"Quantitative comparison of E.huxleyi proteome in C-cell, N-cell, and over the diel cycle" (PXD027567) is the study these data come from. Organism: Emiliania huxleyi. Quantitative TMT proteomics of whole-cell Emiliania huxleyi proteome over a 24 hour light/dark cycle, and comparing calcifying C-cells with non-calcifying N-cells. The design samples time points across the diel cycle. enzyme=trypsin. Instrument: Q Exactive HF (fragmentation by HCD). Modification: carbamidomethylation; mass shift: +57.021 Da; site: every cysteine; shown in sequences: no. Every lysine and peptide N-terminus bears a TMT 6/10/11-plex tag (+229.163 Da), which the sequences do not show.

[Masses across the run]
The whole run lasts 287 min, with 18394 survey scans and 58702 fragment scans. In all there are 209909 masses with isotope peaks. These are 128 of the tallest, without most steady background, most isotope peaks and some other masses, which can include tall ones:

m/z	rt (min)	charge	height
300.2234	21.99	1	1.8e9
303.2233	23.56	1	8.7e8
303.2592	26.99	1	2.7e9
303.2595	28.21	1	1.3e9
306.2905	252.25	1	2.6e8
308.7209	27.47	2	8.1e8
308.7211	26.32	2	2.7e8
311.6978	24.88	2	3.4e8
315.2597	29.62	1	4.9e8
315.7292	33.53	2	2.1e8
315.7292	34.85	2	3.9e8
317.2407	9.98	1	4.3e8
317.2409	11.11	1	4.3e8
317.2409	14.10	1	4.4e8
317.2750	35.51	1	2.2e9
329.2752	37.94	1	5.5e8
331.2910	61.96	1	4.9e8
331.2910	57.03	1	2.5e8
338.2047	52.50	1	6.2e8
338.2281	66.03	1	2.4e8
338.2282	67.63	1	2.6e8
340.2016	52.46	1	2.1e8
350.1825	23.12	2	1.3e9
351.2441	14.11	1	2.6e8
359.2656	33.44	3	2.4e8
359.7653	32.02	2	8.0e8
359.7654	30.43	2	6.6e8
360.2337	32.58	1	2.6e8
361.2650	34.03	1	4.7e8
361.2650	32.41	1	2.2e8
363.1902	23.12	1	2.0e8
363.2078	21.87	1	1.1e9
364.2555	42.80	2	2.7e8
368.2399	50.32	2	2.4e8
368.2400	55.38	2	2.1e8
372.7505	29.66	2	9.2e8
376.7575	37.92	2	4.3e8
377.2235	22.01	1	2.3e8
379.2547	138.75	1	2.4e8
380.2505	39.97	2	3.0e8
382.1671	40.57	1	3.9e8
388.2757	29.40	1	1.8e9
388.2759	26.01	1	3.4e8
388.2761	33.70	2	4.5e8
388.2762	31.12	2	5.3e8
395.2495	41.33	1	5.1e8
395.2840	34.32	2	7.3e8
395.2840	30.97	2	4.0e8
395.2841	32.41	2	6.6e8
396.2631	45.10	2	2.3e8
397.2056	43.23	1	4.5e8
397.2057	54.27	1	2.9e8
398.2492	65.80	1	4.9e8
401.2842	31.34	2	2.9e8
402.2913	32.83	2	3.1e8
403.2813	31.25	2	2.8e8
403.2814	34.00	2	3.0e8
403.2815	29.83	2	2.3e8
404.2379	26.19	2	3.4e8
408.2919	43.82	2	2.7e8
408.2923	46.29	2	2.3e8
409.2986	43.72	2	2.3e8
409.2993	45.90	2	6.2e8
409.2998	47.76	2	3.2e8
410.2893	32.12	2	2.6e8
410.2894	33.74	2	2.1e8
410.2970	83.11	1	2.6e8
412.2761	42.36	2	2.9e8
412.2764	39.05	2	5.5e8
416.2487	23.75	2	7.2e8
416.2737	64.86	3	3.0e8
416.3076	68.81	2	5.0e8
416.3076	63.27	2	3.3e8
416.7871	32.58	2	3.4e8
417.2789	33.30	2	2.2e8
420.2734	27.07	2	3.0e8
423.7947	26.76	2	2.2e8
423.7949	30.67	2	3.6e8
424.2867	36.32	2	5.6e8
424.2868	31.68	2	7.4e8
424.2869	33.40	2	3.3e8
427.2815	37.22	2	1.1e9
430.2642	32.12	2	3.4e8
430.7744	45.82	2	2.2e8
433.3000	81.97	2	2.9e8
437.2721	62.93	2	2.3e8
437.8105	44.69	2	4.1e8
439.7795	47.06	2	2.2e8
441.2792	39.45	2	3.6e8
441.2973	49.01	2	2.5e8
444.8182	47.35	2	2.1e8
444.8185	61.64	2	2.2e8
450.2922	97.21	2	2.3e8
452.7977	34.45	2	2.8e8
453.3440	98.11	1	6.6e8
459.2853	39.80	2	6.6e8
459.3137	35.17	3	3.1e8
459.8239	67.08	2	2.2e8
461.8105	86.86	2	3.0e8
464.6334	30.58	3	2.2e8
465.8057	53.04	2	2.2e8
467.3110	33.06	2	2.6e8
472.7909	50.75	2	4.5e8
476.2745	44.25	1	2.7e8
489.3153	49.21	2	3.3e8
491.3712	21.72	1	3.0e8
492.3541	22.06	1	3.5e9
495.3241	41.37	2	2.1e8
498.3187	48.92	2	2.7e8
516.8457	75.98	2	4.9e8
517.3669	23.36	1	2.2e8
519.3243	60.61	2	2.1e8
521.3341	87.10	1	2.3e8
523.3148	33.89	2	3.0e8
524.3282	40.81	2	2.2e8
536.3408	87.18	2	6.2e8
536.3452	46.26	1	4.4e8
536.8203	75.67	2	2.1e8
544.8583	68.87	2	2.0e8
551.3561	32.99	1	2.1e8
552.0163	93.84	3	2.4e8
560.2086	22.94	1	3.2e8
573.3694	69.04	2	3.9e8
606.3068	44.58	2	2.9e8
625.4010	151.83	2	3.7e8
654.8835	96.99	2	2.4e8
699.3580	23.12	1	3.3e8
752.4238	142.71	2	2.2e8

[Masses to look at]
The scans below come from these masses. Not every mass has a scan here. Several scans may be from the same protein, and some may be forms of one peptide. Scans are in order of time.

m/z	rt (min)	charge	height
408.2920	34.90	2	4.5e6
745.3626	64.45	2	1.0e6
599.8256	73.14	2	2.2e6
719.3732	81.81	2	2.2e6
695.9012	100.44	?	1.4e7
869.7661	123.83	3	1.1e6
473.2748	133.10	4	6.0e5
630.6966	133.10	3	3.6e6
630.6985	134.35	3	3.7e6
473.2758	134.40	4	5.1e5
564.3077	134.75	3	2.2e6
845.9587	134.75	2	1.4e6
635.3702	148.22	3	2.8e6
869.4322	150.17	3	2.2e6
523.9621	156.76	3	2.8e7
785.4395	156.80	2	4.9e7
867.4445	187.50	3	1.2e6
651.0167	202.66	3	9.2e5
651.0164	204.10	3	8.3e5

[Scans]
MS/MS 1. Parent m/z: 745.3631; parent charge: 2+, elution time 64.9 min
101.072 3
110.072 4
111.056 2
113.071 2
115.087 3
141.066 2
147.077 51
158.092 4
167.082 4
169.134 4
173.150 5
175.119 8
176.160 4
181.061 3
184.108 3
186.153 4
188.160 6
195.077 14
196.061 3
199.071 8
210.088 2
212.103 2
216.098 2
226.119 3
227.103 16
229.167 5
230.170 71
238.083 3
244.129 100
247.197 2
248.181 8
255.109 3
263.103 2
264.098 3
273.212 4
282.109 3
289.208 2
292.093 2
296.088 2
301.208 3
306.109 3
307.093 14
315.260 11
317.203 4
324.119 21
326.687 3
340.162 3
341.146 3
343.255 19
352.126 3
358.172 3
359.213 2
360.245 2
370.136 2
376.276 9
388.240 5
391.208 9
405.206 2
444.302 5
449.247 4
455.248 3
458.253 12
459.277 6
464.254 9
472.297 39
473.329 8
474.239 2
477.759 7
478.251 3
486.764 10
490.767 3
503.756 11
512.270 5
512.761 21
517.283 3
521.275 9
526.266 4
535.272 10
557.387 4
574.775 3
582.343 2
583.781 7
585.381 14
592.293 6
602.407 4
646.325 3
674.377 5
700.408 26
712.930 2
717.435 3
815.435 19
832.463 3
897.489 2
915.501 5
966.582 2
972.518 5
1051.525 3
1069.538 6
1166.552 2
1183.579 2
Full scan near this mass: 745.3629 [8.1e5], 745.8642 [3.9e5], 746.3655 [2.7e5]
Putative peptide: no peptide assigned

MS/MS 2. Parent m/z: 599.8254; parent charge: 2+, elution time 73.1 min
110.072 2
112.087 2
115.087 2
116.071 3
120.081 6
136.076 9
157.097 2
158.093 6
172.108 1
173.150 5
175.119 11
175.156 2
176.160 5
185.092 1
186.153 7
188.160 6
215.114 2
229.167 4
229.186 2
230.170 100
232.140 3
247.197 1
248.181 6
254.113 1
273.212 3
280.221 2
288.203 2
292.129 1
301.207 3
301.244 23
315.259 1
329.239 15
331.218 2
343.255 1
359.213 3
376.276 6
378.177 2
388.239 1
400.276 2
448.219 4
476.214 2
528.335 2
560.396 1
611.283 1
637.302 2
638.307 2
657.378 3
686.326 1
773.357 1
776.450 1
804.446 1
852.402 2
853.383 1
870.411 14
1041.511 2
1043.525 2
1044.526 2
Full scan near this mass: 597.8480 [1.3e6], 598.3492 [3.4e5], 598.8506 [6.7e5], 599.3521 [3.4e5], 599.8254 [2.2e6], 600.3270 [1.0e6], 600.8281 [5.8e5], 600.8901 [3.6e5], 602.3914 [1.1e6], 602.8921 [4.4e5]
Putative peptide: VPSSGFYGR, 98%
Protein: CobQ/CobB/MinD/ParA nucleotide binding domain-containing protein (EHUX00137_LOCUS27504, R1FCH9)
Identified fragments: 230.170 cleaved tag, 301.244 a1+, 329.239 b1+, 870.411 y8+, 175.119 y1+, 136.076 immonium Y, 120.081 immonium F, 158.093 y1-NH3+, 232.140 y2+, 657.378 b5+, 378.177 y3-NH3+, 215.114 y2-NH3+, 112.087 immonium R-NH3, 852.402 y8-H2O+, 476.214 internal PSSGF, 776.450 a6+, 686.326 y6+, 804.446 b6+, 773.357 y7+, 853.383 y8-NH3+, 292.129 internal SGF

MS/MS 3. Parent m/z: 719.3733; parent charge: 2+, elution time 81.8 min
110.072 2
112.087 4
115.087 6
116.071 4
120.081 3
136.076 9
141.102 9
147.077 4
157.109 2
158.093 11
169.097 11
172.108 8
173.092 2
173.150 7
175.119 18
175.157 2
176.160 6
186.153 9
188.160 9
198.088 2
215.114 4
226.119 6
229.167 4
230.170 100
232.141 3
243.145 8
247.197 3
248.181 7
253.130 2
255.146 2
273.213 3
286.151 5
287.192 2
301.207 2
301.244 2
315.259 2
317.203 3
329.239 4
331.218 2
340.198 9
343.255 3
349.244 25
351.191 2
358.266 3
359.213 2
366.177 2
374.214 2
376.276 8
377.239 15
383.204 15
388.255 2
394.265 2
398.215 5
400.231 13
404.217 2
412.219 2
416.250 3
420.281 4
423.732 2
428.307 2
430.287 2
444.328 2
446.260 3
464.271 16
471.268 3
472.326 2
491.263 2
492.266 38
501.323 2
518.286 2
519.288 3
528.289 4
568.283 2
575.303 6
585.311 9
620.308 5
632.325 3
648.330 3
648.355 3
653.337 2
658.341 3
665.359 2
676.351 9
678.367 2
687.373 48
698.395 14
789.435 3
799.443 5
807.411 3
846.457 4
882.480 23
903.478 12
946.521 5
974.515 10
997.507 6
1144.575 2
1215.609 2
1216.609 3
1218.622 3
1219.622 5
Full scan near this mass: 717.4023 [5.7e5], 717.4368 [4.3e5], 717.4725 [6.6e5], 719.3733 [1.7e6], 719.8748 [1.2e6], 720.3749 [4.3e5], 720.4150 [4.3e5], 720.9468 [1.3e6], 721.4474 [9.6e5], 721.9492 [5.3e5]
Putative peptide: FDM(ox)TIGGAPAGR, 99%
Protein: Peptidyl-prolyl cis-trans isomerase (EMIHUDRAFT_369290, R1EAT3)
Identified fragments: 230.170 cleaved tag, 687.373 p-CH4SO++, 492.266 b2+, 349.244 a1+, 882.480 y10-CH4SO+, 175.119 y1+, 464.271 a2+, 383.204 y4-NH3+, 377.239 b1+, 698.395 y8+, 400.231 y4+, 903.478 b7-CH4SO+, 158.093 y1-NH3+, 974.515 b8-CH4SO+, 676.351 b4-CH4SO+, 585.311 y7+, 226.119 internal GAP, 997.507 y11-CH4SO+, 575.303 b3-CH4SO+, 799.443 y9+, 286.151 y3-NH3+, 846.457 b6-CH4SO+, 215.114 y2-NH3+, 528.289 y6+, 112.087 immonium R-NH3, 232.141 y2+, 471.268 y5+, 120.081 immonium F, 789.435 b5-CH4SO+, 568.283 y7-NH3+, 157.109 y1-H2O+

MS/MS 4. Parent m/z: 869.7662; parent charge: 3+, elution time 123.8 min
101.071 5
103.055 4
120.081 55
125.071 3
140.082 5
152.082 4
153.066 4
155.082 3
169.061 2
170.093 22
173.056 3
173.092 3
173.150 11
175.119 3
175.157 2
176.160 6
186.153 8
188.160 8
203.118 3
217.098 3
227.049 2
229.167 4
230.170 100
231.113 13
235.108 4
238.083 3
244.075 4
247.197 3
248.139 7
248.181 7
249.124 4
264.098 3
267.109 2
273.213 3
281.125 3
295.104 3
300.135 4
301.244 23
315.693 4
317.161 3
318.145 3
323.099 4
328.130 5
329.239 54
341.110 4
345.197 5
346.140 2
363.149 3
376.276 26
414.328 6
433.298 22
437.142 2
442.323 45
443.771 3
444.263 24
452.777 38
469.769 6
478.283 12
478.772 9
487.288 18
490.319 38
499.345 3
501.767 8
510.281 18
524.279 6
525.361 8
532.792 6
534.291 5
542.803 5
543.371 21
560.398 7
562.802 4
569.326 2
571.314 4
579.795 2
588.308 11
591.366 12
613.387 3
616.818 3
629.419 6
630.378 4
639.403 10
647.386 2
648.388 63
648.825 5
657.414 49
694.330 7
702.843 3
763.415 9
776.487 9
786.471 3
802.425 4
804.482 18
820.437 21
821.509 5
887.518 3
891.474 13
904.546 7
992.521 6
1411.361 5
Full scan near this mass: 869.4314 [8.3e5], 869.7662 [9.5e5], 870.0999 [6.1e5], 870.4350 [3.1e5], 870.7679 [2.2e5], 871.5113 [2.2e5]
Putative peptide: VITNFM(ox)CQGGDFTAGN(deam)GTGGK, 90%
Protein: Peptidyl-prolyl cis-trans isomerase (EMIHUDRAFT_369290, R1EAT3)
Identified fragments: 230.170 cleaved tag, 648.388 y5+, 120.081 immonium F, 329.239 b1+, 657.414 b4+, 442.323 b2+, 490.319 y3+, 376.276 y1+, 301.244 a1+, 433.298 y2+, 820.437 y7+, 543.371 b3+, 804.482 b5+, 231.113 internal FT-H2O, 891.474 y8+, 591.366 y4+, 639.403 b4-H2O+, 776.487 a5+, 763.415 y6+, 525.361 b3-H2O+, 414.328 a2+, 992.521 y9+, 629.419 a4+, 101.071 immonium Q, 630.378 y5-H2O+, 249.124 internal FT, 315.693 y5-H2O++, 802.425 y7-H2O+, 173.092 internal TA, 887.518 b6-CH4SO+, 786.471 b5-H2O+, 155.082 internal TA-H2O, 173.056 internal GD

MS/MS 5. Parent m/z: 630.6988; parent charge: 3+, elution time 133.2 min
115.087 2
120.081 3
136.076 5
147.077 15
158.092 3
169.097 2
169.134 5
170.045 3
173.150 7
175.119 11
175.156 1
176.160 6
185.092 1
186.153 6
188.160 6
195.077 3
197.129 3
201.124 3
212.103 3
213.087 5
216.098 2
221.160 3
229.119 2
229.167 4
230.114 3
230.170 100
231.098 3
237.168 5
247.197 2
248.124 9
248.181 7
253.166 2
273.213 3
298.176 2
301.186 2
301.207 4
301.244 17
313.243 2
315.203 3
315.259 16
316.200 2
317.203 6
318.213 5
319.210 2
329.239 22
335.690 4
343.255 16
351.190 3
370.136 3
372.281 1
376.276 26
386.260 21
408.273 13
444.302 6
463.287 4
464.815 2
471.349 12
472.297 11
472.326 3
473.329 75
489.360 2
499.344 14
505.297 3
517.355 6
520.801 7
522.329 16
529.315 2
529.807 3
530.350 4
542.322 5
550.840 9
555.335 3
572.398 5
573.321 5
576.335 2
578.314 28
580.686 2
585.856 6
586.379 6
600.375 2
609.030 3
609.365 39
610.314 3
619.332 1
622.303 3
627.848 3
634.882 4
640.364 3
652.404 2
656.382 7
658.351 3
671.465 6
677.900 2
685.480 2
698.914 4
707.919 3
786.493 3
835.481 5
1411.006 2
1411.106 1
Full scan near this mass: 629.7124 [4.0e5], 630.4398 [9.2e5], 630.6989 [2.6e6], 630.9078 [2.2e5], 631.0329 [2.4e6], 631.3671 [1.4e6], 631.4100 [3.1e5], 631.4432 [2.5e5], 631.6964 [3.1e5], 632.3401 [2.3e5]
Putative peptide: IEM(ox)TLRDDVVPK, 99%
Protein: Peptidyl-prolyl cis-trans isomerase (EMIHUDRAFT_369290, R1EAT3)
Identified fragments: 230.170 cleaved tag, 473.329 y2+, 609.365 p-CH4SO+++, 376.276 y1+, 315.259 a1+, 343.255 b1+, 472.297 b2+, 656.382 b4-CH4SO+, 520.801 y7-NH3++, 671.465 y4+, 585.856 y8++, 444.302 a2+, 572.398 y3+, 237.168 y2++, 555.335 b3-CH4SO+, 786.493 y5+, 610.314 b8++, 529.315 y7++, 619.332 b3+

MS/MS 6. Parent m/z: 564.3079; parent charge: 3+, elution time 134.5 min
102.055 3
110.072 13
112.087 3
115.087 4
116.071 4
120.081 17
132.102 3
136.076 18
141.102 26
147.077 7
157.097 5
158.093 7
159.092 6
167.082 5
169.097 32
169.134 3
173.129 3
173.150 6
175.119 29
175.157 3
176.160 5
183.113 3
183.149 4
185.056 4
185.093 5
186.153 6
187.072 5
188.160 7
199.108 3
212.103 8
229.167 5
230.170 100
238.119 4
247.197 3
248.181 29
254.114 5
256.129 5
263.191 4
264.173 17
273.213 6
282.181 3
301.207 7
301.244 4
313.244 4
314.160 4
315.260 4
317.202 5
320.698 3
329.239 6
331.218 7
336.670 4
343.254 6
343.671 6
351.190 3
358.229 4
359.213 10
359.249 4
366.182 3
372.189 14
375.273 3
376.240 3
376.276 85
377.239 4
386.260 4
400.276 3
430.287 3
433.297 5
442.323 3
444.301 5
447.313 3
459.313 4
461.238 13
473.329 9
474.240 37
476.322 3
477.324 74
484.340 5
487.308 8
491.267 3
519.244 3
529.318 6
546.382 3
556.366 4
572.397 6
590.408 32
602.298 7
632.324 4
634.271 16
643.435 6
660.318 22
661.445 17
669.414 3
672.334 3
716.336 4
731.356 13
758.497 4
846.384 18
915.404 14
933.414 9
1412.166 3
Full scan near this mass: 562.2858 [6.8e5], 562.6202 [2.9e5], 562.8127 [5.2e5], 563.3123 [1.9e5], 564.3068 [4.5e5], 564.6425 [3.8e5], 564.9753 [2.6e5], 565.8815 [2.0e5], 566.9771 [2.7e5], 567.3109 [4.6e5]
Putative peptide: EDWADSPALTK, 99%
Protein: Ankyrin repeat domain-containing protein (EHUX00137_LOCUS34292, A0A7S3T8U9)
Identified fragments: 230.170 cleaved tag, 376.276 y1+, 477.324 y2+, 474.240 b2+, 590.408 y3+, 660.318 b3+, 846.384 b5+, 661.445 y4+, 915.404 b6-H2O+, 731.356 b4+, 359.213 b1+, 933.414 b6+, 331.218 a1+, 572.397 y3-H2O+, 159.092 immonium W, 643.435 y4-H2O+, 256.129 internal SPA, 758.497 y5+, 238.119 internal SPA-H2O, 459.313 y2-H2O+, 632.324 a3+, 359.249 y1-NH3+, 282.181 internal PAL, 102.055 immonium E

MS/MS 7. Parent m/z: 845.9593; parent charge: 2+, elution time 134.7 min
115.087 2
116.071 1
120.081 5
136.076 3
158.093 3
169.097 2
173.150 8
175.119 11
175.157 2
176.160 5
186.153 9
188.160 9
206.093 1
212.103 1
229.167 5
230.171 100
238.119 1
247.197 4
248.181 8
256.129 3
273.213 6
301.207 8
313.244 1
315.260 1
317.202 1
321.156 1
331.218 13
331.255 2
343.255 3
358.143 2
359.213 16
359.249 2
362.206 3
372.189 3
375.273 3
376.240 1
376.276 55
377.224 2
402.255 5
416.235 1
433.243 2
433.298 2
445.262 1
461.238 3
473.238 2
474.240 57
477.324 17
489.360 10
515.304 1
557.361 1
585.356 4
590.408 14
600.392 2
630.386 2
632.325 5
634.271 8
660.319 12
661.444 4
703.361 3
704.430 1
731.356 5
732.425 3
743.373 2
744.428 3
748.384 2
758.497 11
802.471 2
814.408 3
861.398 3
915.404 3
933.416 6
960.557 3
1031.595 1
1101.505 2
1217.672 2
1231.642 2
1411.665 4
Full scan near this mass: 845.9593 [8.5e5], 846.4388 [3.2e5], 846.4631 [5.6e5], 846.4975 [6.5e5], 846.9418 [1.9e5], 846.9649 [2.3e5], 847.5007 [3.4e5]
Same neutral mass as scan 6, in a different charge state and at about the same time. Recurring here: that scan's b3+, b4+, b6+, y1+, y2+, y3+, y4+ and y5+.
Putative peptide: EDWADSPALTK, 99%
Protein: Ankyrin repeat domain-containing protein (EHUX00137_LOCUS34292, A0A7S3T8U9)
Identified fragments: 230.171 cleaved tag, 474.240 b2+, 376.276 y1+, 477.324 y2+, 359.213 b1+, 590.408 y3+, 331.218 a1+, 660.319 b3+, 758.497 y5+, 933.416 b6+, 731.356 b4+, 632.325 a3+, 661.444 y4+, 915.404 b6-H2O+, 256.129 internal SPA, 960.557 y7+, 703.361 a4+, 169.097 internal PA, 1101.505 b8+, 1217.672 y9+, 359.249 y1-NH3+, 1031.595 y8+, 238.119 internal SPA-H2O

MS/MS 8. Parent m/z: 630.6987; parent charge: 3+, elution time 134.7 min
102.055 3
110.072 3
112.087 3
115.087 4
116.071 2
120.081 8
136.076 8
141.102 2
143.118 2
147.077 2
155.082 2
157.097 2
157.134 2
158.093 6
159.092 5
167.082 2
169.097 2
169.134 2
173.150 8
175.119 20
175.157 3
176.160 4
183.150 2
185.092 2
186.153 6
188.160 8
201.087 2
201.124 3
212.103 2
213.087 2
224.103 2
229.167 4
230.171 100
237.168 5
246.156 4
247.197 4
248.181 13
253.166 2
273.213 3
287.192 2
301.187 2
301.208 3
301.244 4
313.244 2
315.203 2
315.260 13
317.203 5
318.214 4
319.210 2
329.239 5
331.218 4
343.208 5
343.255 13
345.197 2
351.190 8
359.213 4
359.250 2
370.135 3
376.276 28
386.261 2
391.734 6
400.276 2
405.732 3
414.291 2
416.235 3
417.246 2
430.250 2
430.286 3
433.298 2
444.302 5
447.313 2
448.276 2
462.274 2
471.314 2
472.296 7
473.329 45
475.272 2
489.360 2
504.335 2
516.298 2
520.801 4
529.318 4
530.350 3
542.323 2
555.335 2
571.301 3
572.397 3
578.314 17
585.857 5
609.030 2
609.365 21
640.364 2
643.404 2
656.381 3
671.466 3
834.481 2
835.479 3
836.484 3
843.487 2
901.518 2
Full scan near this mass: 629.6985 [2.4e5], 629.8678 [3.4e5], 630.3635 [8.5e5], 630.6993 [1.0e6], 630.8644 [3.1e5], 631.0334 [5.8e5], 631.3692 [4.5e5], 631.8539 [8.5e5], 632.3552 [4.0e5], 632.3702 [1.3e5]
Same precursor as scan 5. Recurring here: that scan's b2+, y1+, y2+, y2++, y3+, y4+, y7++ and y8++.
Putative peptide: IEM(ox)TLRDDVVPK, 99%
Protein: Peptidyl-prolyl cis-trans isomerase (EMIHUDRAFT_369290, R1EAT3)
Identified fragments: 230.171 cleaved tag, 473.329 y2+, 376.276 y1+, 609.365 p-CH4SO+++, 315.260 a1+, 343.255 b1+, 472.296 b2+, 585.857 y8++, 237.168 y2++, 444.302 a2+, 520.801 y7-NH3++, 529.318 y7++, 656.381 b4-CH4SO+, 671.466 y4+, 572.397 y3+, 112.087 immonium R-NH3, 102.055 immonium E, 555.335 b3-CH4SO+, 901.518 y6+, 359.250 y1-NH3+

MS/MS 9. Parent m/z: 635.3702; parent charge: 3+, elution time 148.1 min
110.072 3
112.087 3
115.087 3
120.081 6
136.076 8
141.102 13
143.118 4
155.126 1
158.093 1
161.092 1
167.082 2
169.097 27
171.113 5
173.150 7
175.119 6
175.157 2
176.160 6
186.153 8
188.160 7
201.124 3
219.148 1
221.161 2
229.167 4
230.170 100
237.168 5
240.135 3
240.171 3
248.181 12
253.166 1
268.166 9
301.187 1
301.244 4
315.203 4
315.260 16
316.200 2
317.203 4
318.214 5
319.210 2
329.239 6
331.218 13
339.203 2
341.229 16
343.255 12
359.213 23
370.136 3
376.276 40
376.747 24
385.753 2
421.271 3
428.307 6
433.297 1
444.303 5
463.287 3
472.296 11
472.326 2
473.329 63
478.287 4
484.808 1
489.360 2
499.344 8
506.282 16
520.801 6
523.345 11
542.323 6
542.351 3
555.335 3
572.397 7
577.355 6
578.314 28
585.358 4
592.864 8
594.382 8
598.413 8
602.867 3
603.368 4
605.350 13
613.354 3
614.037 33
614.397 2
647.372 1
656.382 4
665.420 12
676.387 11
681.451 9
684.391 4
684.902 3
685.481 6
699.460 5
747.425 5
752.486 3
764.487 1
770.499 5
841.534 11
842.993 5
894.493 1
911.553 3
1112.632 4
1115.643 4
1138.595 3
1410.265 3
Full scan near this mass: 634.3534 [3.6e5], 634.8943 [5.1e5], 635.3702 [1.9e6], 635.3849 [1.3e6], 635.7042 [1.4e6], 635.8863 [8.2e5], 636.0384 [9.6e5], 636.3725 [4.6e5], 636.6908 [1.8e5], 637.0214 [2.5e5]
Putative peptide: IEM(ox)TLRDDIVPK, 85%
Protein: a variant or close relative of Peptidyl-prolyl cis-trans isomerase (EMIHUDRAFT_369290, R1EAT3)
Identified fragments: 230.170 cleaved tag, 473.329 y2+, 376.276 y1+, 614.037 p-CH4SO+++, 315.260 a1+, 343.255 b1+, 472.296 b2+, 592.864 y8++, 572.397 y3+, 685.481 y4+, 237.168 y2++, 444.303 a2+, 656.382 b4-CH4SO+, 555.335 b3-CH4SO+, 112.087 immonium R-NH3

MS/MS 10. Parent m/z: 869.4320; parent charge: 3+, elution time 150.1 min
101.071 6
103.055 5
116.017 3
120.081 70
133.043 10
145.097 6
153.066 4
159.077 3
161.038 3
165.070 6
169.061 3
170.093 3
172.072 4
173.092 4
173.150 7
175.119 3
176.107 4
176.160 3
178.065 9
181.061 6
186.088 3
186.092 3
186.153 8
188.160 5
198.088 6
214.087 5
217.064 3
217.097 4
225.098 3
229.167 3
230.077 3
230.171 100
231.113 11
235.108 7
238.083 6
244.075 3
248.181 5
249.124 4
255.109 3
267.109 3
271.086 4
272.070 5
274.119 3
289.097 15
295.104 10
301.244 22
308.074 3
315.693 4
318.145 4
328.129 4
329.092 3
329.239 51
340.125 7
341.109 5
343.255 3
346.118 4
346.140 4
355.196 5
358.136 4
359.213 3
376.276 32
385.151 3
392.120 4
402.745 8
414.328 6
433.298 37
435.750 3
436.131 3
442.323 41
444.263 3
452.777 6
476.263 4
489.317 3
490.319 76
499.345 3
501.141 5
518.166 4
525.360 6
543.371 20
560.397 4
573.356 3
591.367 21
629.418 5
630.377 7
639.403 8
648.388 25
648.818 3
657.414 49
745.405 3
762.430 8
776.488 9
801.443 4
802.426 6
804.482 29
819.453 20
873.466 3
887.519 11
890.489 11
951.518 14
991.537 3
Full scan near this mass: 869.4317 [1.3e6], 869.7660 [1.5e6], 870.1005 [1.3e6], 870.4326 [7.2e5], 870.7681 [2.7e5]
Relative to scan 4, this peptide measures about 1.00 Da lighter. The peaks in common include scan 4's b3+, b4+, b5+, y1+, y2+, y3+, y4+ and y5+. Moved by the same mass: scan 4's y6+ to 762.430, y7+ to 819.453, y8+ to 890.489, y9+ to 991.537.
Putative peptide: VITNFM(ox)CQGGDFTAGNGTGGK, 99%
Protein: Peptidyl-prolyl cis-trans isomerase (EMIHUDRAFT_369290, R1EAT3)
Identified fragments: 230.171 cleaved tag, 490.319 y3+, 120.081 immonium F, 329.239 b1+, 657.414 b4+, 442.323 b2+, 433.298 y2+, 376.276 y1+, 804.482 b5+, 648.388 y5+, 301.244 a1+, 591.367 y4+, 543.371 b3+, 819.453 y7+, 289.097 internal CQ, 951.518 b6+, 887.519 b6-CH4SO+, 231.113 internal FT-H2O, 890.489 y8+, 133.043 immonium C(cam), 776.488 a5+, 762.430 y6+, 639.403 b4-H2O+, 630.377 y5-H2O+, 802.426 y7-NH3+, 145.097 internal TA-CO, 525.360 b3-H2O+, 414.328 a2+, 101.071 immonium Q, 629.418 a4+, 249.124 internal FT, 173.092 internal TA, 801.443 y7-H2O+, 346.118 internal CQG, 358.136 internal QGGD, 315.693 y5-H2O++, 172.072 internal GN, 308.074 internal M(ox)C, 991.537 y9+, 745.405 y6-NH3+, 873.466 y8-NH3+, 186.088 internal QG, 230.077 internal GGD, 436.131 internal M(ox)CQ, 159.077 internal GT, 573.356 y4-H2O+

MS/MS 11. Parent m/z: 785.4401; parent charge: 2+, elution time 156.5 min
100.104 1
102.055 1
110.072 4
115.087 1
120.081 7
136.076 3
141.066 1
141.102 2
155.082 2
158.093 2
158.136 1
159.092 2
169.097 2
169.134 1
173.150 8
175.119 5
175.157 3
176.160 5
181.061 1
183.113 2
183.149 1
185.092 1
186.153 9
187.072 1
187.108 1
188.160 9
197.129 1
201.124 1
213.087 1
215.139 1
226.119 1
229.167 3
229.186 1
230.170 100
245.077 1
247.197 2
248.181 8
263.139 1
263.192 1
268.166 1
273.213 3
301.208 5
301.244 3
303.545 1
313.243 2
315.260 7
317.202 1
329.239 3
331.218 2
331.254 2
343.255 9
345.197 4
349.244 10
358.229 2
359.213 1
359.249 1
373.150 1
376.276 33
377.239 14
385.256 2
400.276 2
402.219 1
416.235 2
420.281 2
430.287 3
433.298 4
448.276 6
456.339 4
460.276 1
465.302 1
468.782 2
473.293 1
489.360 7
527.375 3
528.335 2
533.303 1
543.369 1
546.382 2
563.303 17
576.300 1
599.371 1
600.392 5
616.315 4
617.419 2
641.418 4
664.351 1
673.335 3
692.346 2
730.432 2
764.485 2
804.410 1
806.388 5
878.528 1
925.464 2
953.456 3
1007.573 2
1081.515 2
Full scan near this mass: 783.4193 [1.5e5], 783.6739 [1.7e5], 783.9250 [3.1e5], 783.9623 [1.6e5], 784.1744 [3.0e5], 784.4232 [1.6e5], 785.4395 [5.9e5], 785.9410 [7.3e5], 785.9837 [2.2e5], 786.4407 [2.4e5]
Putative peptide: FADENFQLK, 99%
Protein: Peptidyl-prolyl cis-trans isomerase (EMIHUDRAFT_369290, R1EAT3)
Identified fragments: 230.170 cleaved tag, 376.276 y1+, 563.303 b3+, 377.239 b1+, 349.244 a1+, 120.081 immonium F, 489.360 y2+, 448.276 b2+, 806.388 b5+, 600.392 y3-NH3+, 953.456 b6+, 617.419 y3+, 692.346 b4+, 420.281 a2+, 1081.515 b7+, 925.464 a6+, 1007.573 y6+, 764.485 y4+, 878.528 y5+, 664.351 a4+, 102.055 immonium E, 359.249 y1-NH3+

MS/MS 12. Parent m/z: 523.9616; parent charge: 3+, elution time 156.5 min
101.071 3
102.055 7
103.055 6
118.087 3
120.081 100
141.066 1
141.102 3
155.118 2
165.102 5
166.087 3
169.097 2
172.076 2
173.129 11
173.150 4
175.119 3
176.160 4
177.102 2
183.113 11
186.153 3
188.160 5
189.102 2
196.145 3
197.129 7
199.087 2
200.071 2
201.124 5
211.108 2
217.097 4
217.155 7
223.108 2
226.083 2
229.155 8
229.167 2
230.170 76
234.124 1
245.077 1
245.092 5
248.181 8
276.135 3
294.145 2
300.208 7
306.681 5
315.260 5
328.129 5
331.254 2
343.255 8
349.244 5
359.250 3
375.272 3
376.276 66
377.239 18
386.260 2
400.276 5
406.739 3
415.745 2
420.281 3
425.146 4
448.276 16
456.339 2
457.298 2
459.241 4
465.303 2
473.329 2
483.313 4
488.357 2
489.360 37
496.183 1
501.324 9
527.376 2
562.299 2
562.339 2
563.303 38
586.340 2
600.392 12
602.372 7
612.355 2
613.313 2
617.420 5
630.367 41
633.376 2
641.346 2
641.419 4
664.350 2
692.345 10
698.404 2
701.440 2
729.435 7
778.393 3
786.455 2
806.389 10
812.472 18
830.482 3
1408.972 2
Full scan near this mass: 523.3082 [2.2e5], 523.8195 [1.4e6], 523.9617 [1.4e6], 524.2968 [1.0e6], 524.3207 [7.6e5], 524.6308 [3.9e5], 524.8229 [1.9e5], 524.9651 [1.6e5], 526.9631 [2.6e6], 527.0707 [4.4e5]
Same neutral mass as scan 11, at another charge and at about the same time. The peaks in common include that scan's b1+, b2+, b3+, b4+, b5+, y1+, y2+ and y3+.
Putative peptide: FADENFQLK, 99%
Protein: Peptidyl-prolyl cis-trans isomerase (EMIHUDRAFT_369290, R1EAT3)
Identified fragments: 120.081 immonium F, 230.170 cleaved tag, 376.276 y1+, 563.303 b3+, 489.360 y2+, 377.239 b1+, 448.276 b2+, 600.392 y3-NH3+, 806.389 b5+, 692.345 b4+, 102.055 immonium E, 349.244 a1+, 617.420 y3+, 101.071 immonium Q, 420.281 a2+, 359.250 y1-NH3+, 276.135 internal FQ, 778.393 a5+, 664.350 a4+, 245.077 internal DE

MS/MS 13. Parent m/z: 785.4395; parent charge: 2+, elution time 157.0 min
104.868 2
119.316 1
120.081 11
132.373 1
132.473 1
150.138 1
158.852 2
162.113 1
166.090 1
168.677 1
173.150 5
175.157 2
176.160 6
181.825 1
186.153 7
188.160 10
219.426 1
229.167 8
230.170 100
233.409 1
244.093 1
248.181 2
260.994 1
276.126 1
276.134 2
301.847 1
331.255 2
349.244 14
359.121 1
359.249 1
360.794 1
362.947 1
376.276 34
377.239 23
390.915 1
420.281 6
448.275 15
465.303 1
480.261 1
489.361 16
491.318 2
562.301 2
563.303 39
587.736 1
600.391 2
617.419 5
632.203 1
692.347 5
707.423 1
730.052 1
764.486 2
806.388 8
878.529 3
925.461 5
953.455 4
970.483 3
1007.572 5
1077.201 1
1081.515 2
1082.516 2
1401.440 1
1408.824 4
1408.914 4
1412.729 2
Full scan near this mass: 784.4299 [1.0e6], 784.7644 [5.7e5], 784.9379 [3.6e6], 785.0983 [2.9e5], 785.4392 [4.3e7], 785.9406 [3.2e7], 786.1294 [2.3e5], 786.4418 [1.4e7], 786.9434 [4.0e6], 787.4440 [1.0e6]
The same precursor as scan 11. Shared peaks include scan 11's b6+, b7+, y1+, y2+, y3+, y4+, y5+ and y6+.
Putative peptide: FADENFQLK, 99%
Protein: Peptidyl-prolyl cis-trans isomerase (EMIHUDRAFT_369290, R1EAT3)
Identified fragments: 230.170 cleaved tag, 563.303 b3+, 376.276 y1+, 377.239 b1+, 489.361 y2+, 448.275 b2+, 349.244 a1+, 120.081 immonium F, 806.388 b5+, 420.281 a2+, 925.461 a6+, 692.347 b4+, 617.419 y3+, 1007.572 y6+, 953.455 b6+, 878.529 y5+, 1082.516 b7+ isotope, 1081.515 b7+, 600.391 y3-NH3+, 764.486 y4+, 276.134 internal FQ, 244.093 internal EN, 359.121 internal DEN, 359.249 y1-NH3+

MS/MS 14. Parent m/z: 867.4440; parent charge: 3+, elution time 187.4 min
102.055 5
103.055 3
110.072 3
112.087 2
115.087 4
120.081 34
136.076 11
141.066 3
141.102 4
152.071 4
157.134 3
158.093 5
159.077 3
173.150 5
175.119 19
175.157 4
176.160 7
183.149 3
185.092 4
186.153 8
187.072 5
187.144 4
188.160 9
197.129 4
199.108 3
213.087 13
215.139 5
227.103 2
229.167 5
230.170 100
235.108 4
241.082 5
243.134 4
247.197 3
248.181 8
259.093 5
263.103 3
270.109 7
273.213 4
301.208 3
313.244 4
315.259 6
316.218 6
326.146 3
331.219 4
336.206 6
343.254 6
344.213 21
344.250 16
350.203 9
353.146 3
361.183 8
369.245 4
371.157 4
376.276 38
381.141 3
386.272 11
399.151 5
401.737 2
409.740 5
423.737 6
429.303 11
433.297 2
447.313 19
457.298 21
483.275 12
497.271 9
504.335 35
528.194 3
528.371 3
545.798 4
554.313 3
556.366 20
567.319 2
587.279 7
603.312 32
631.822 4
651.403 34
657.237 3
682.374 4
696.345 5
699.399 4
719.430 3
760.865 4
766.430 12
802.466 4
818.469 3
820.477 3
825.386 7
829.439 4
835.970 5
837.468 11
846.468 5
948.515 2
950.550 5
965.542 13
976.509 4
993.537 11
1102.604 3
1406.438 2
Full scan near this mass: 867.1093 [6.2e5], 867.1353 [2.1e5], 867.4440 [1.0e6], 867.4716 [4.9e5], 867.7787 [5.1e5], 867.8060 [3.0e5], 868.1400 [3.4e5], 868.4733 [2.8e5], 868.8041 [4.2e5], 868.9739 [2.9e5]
Putative peptide: RPSEFFPDGEEELADFGAK isolated at M+1, 99%
Protein: Ankyrin repeat domain-containing protein (EHUX00137_LOCUS34292, A0A7S3T8U9)
Identified fragments: 230.170 cleaved tag, 376.276 y1+, 504.335 y3+, 120.081 immonium F, 651.403 y4+, 603.312 b8++, 447.313 y2+, 965.542 a6+, 766.430 y5+, 993.537 b6+, 837.468 y6+, 386.272 b1+, 429.303 y2-H2O+, 350.203 b4++, 497.271 b6++, 270.109 internal PDG, 825.386 b12++, 423.737 b5++, 399.151 internal PDGE, 102.055 immonium E, 846.468 b5+, 696.345 b10++, 950.550 y7+, 631.822 b9++, 545.798 b7++, 682.374 b4-NH3+, 760.865 b11++, 829.439 b5-NH3+, 976.509 b6-NH3+, 699.399 b4+, 818.469 a5+, 528.194 internal PDGEE, 657.237 internal PDGEEE, 112.087 immonium R-NH3

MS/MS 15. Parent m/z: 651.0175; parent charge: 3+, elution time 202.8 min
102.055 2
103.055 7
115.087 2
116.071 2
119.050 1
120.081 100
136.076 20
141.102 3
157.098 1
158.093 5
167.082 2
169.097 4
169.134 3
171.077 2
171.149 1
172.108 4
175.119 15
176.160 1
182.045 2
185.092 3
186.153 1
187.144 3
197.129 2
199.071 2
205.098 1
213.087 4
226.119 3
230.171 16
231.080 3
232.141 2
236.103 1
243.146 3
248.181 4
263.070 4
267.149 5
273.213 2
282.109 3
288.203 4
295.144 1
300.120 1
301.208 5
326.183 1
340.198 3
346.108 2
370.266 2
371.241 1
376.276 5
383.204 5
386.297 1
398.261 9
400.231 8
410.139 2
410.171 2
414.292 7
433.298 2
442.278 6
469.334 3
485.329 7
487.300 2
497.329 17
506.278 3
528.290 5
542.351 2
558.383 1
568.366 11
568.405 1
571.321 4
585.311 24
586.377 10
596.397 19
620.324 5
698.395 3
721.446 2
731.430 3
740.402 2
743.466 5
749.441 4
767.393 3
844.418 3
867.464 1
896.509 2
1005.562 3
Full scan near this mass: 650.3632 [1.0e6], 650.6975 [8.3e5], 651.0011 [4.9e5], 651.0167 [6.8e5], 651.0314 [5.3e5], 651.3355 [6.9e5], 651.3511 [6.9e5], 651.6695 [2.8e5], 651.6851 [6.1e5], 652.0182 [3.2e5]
Against scan 3, the neutral mass is about 513.30 Da heavier. Recurring here: scan 3's y1+, y2+, y4+, y6+, y7+ and y8+. Shifted by that mass: that scan's b2+ to 1005.562 (b7+ here).
Putative peptide: PAVVFFDM(ox)TIGGAPAGR, 95%
Protein: Peptidyl-prolyl cis-trans isomerase (EMIHUDRAFT_369290, R1EAT3)
Identified fragments: 120.081 immonium F, 585.311 y7+, 596.397 b4+, 497.329 b3+, 230.171 cleaved tag, 175.119 y1+, 398.261 b2+, 400.231 y4+, 383.204 y4-NH3+, 743.466 b5+, 158.093 y1-NH3+, 528.290 y6+, 267.149 internal FF-CO, 169.097 internal AP, 263.070 internal DM(ox), 141.102 internal AP-CO, 698.395 y8+, 1005.562 b7+, 469.334 a3+, 226.119 internal GAP, 410.171 internal FFD, 370.266 a2+, 410.139 internal FDM(ox), 232.141 y2+, 568.405 a4+, 295.144 internal FF

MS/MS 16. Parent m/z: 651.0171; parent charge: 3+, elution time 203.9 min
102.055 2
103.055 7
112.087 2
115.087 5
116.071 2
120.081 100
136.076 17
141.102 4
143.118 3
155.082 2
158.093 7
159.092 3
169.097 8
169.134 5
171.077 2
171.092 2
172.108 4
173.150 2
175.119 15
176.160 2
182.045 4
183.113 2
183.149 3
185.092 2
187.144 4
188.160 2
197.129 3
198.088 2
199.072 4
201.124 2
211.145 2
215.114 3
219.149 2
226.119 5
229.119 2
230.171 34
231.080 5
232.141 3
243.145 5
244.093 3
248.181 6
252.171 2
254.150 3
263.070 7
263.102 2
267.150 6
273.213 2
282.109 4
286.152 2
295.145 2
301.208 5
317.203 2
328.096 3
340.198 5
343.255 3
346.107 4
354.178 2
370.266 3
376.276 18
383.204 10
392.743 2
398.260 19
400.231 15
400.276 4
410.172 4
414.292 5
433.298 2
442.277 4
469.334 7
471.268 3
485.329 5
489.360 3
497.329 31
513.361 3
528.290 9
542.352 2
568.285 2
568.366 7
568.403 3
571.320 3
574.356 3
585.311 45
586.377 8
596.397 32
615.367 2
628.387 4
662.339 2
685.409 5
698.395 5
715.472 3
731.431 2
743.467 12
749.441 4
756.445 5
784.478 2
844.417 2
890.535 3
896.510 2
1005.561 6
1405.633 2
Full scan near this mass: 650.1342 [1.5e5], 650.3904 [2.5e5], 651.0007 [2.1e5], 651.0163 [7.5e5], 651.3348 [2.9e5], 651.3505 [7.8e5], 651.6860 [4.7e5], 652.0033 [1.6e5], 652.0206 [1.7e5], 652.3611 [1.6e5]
Same precursor as scan 15. The peaks in common include scan 15's b5+, b7+, y1+, y2+, y4+, y6+, y7+ and y8+.
Putative peptide: PAVVFFDM(ox)TIGGAPAGR, 99%
Protein: Peptidyl-prolyl cis-trans isomerase (EMIHUDRAFT_369290, R1EAT3)
Identified fragments: 120.081 immonium F, 585.311 y7+, 230.171 cleaved tag, 596.397 b4+, 497.329 b3+, 398.260 b2+, 400.231 y4+, 175.119 y1+, 743.467 b5+, 383.204 y4-NH3+, 528.290 y6+, 169.097 internal AP, 158.093 y1-NH3+, 469.334 a3+, 263.070 internal DM(ox), 267.150 internal FF-CO, 1005.561 b7+, 226.119 internal GAP, 698.395 y8+, 141.102 internal AP-CO, 410.172 internal FFD, 370.266 a2+, 471.268 y5+, 890.535 b6+, 232.141 y2+, 568.403 a4+, 215.114 y2-NH3+, 715.472 a5+, 263.102 internal FD, 295.145 internal FF, 112.087 immonium R-NH3, 568.285 y7-NH3+, 286.152 y3-NH3+

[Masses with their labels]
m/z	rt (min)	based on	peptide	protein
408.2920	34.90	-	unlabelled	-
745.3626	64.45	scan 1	unlabelled	-
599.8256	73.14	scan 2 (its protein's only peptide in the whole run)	VPSSGFYGR	CobQ/CobB/MinD/ParA nucleotide binding domain-containing protein (R1FCH9) (rests on one peptide)
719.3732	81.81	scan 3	FDM(ox)TIGGAPAGR	Peptidyl-prolyl cis-trans isomerase (R1EAT3)
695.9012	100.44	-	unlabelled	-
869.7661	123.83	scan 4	VITNFM(ox)CQGGDFTAGN(deam)GTGGK	Peptidyl-prolyl cis-trans isomerase (R1EAT3)
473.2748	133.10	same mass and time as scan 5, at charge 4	IEM(ox)TLRDDVVPK	Peptidyl-prolyl cis-trans isomerase (R1EAT3)
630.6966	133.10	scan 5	IEM(ox)TLRDDVVPK	Peptidyl-prolyl cis-trans isomerase (R1EAT3)
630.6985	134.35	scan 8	IEM(ox)TLRDDVVPK	Peptidyl-prolyl cis-trans isomerase (R1EAT3)
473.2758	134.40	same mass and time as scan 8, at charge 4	IEM(ox)TLRDDVVPK	Peptidyl-prolyl cis-trans isomerase (R1EAT3)
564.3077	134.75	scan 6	EDWADSPALTK	Ankyrin repeat domain-containing protein (A0A7S3T8U9)
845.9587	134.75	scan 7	EDWADSPALTK	Ankyrin repeat domain-containing protein (A0A7S3T8U9)
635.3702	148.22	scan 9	IEM(ox)TLRDDIVPK	a variant or close relative of Peptidyl-prolyl cis-trans isomerase (R1EAT3)
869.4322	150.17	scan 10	VITNFM(ox)CQGGDFTAGNGTGGK	Peptidyl-prolyl cis-trans isomerase (R1EAT3)
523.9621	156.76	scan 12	FADENFQLK	Peptidyl-prolyl cis-trans isomerase (R1EAT3)
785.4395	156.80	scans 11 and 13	FADENFQLK	Peptidyl-prolyl cis-trans isomerase (R1EAT3)
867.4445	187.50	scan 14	RPSEFFPDGEEELADFGAK isolated at M+1	Ankyrin repeat domain-containing protein (A0A7S3T8U9)
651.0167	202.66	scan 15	PAVVFFDM(ox)TIGGAPAGR	Peptidyl-prolyl cis-trans isomerase (R1EAT3)
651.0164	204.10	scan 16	PAVVFFDM(ox)TIGGAPAGR	Peptidyl-prolyl cis-trans isomerase (R1EAT3)

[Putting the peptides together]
- Scans 3, 4, 5, 8, 9, 10, 11, 12, 13, 15 and 16: 6 peptides of Peptidyl-prolyl cis-trans isomerase (EMIHUDRAFT_369290, R1EAT3) or of its close relatives.
- Scans 6, 7 and 14: 2 peptides of Ankyrin repeat domain-containing protein (EHUX00137_LOCUS34292, A0A7S3T8U9). These scans cover residues 42-52 and 119-137 of its 222 residues.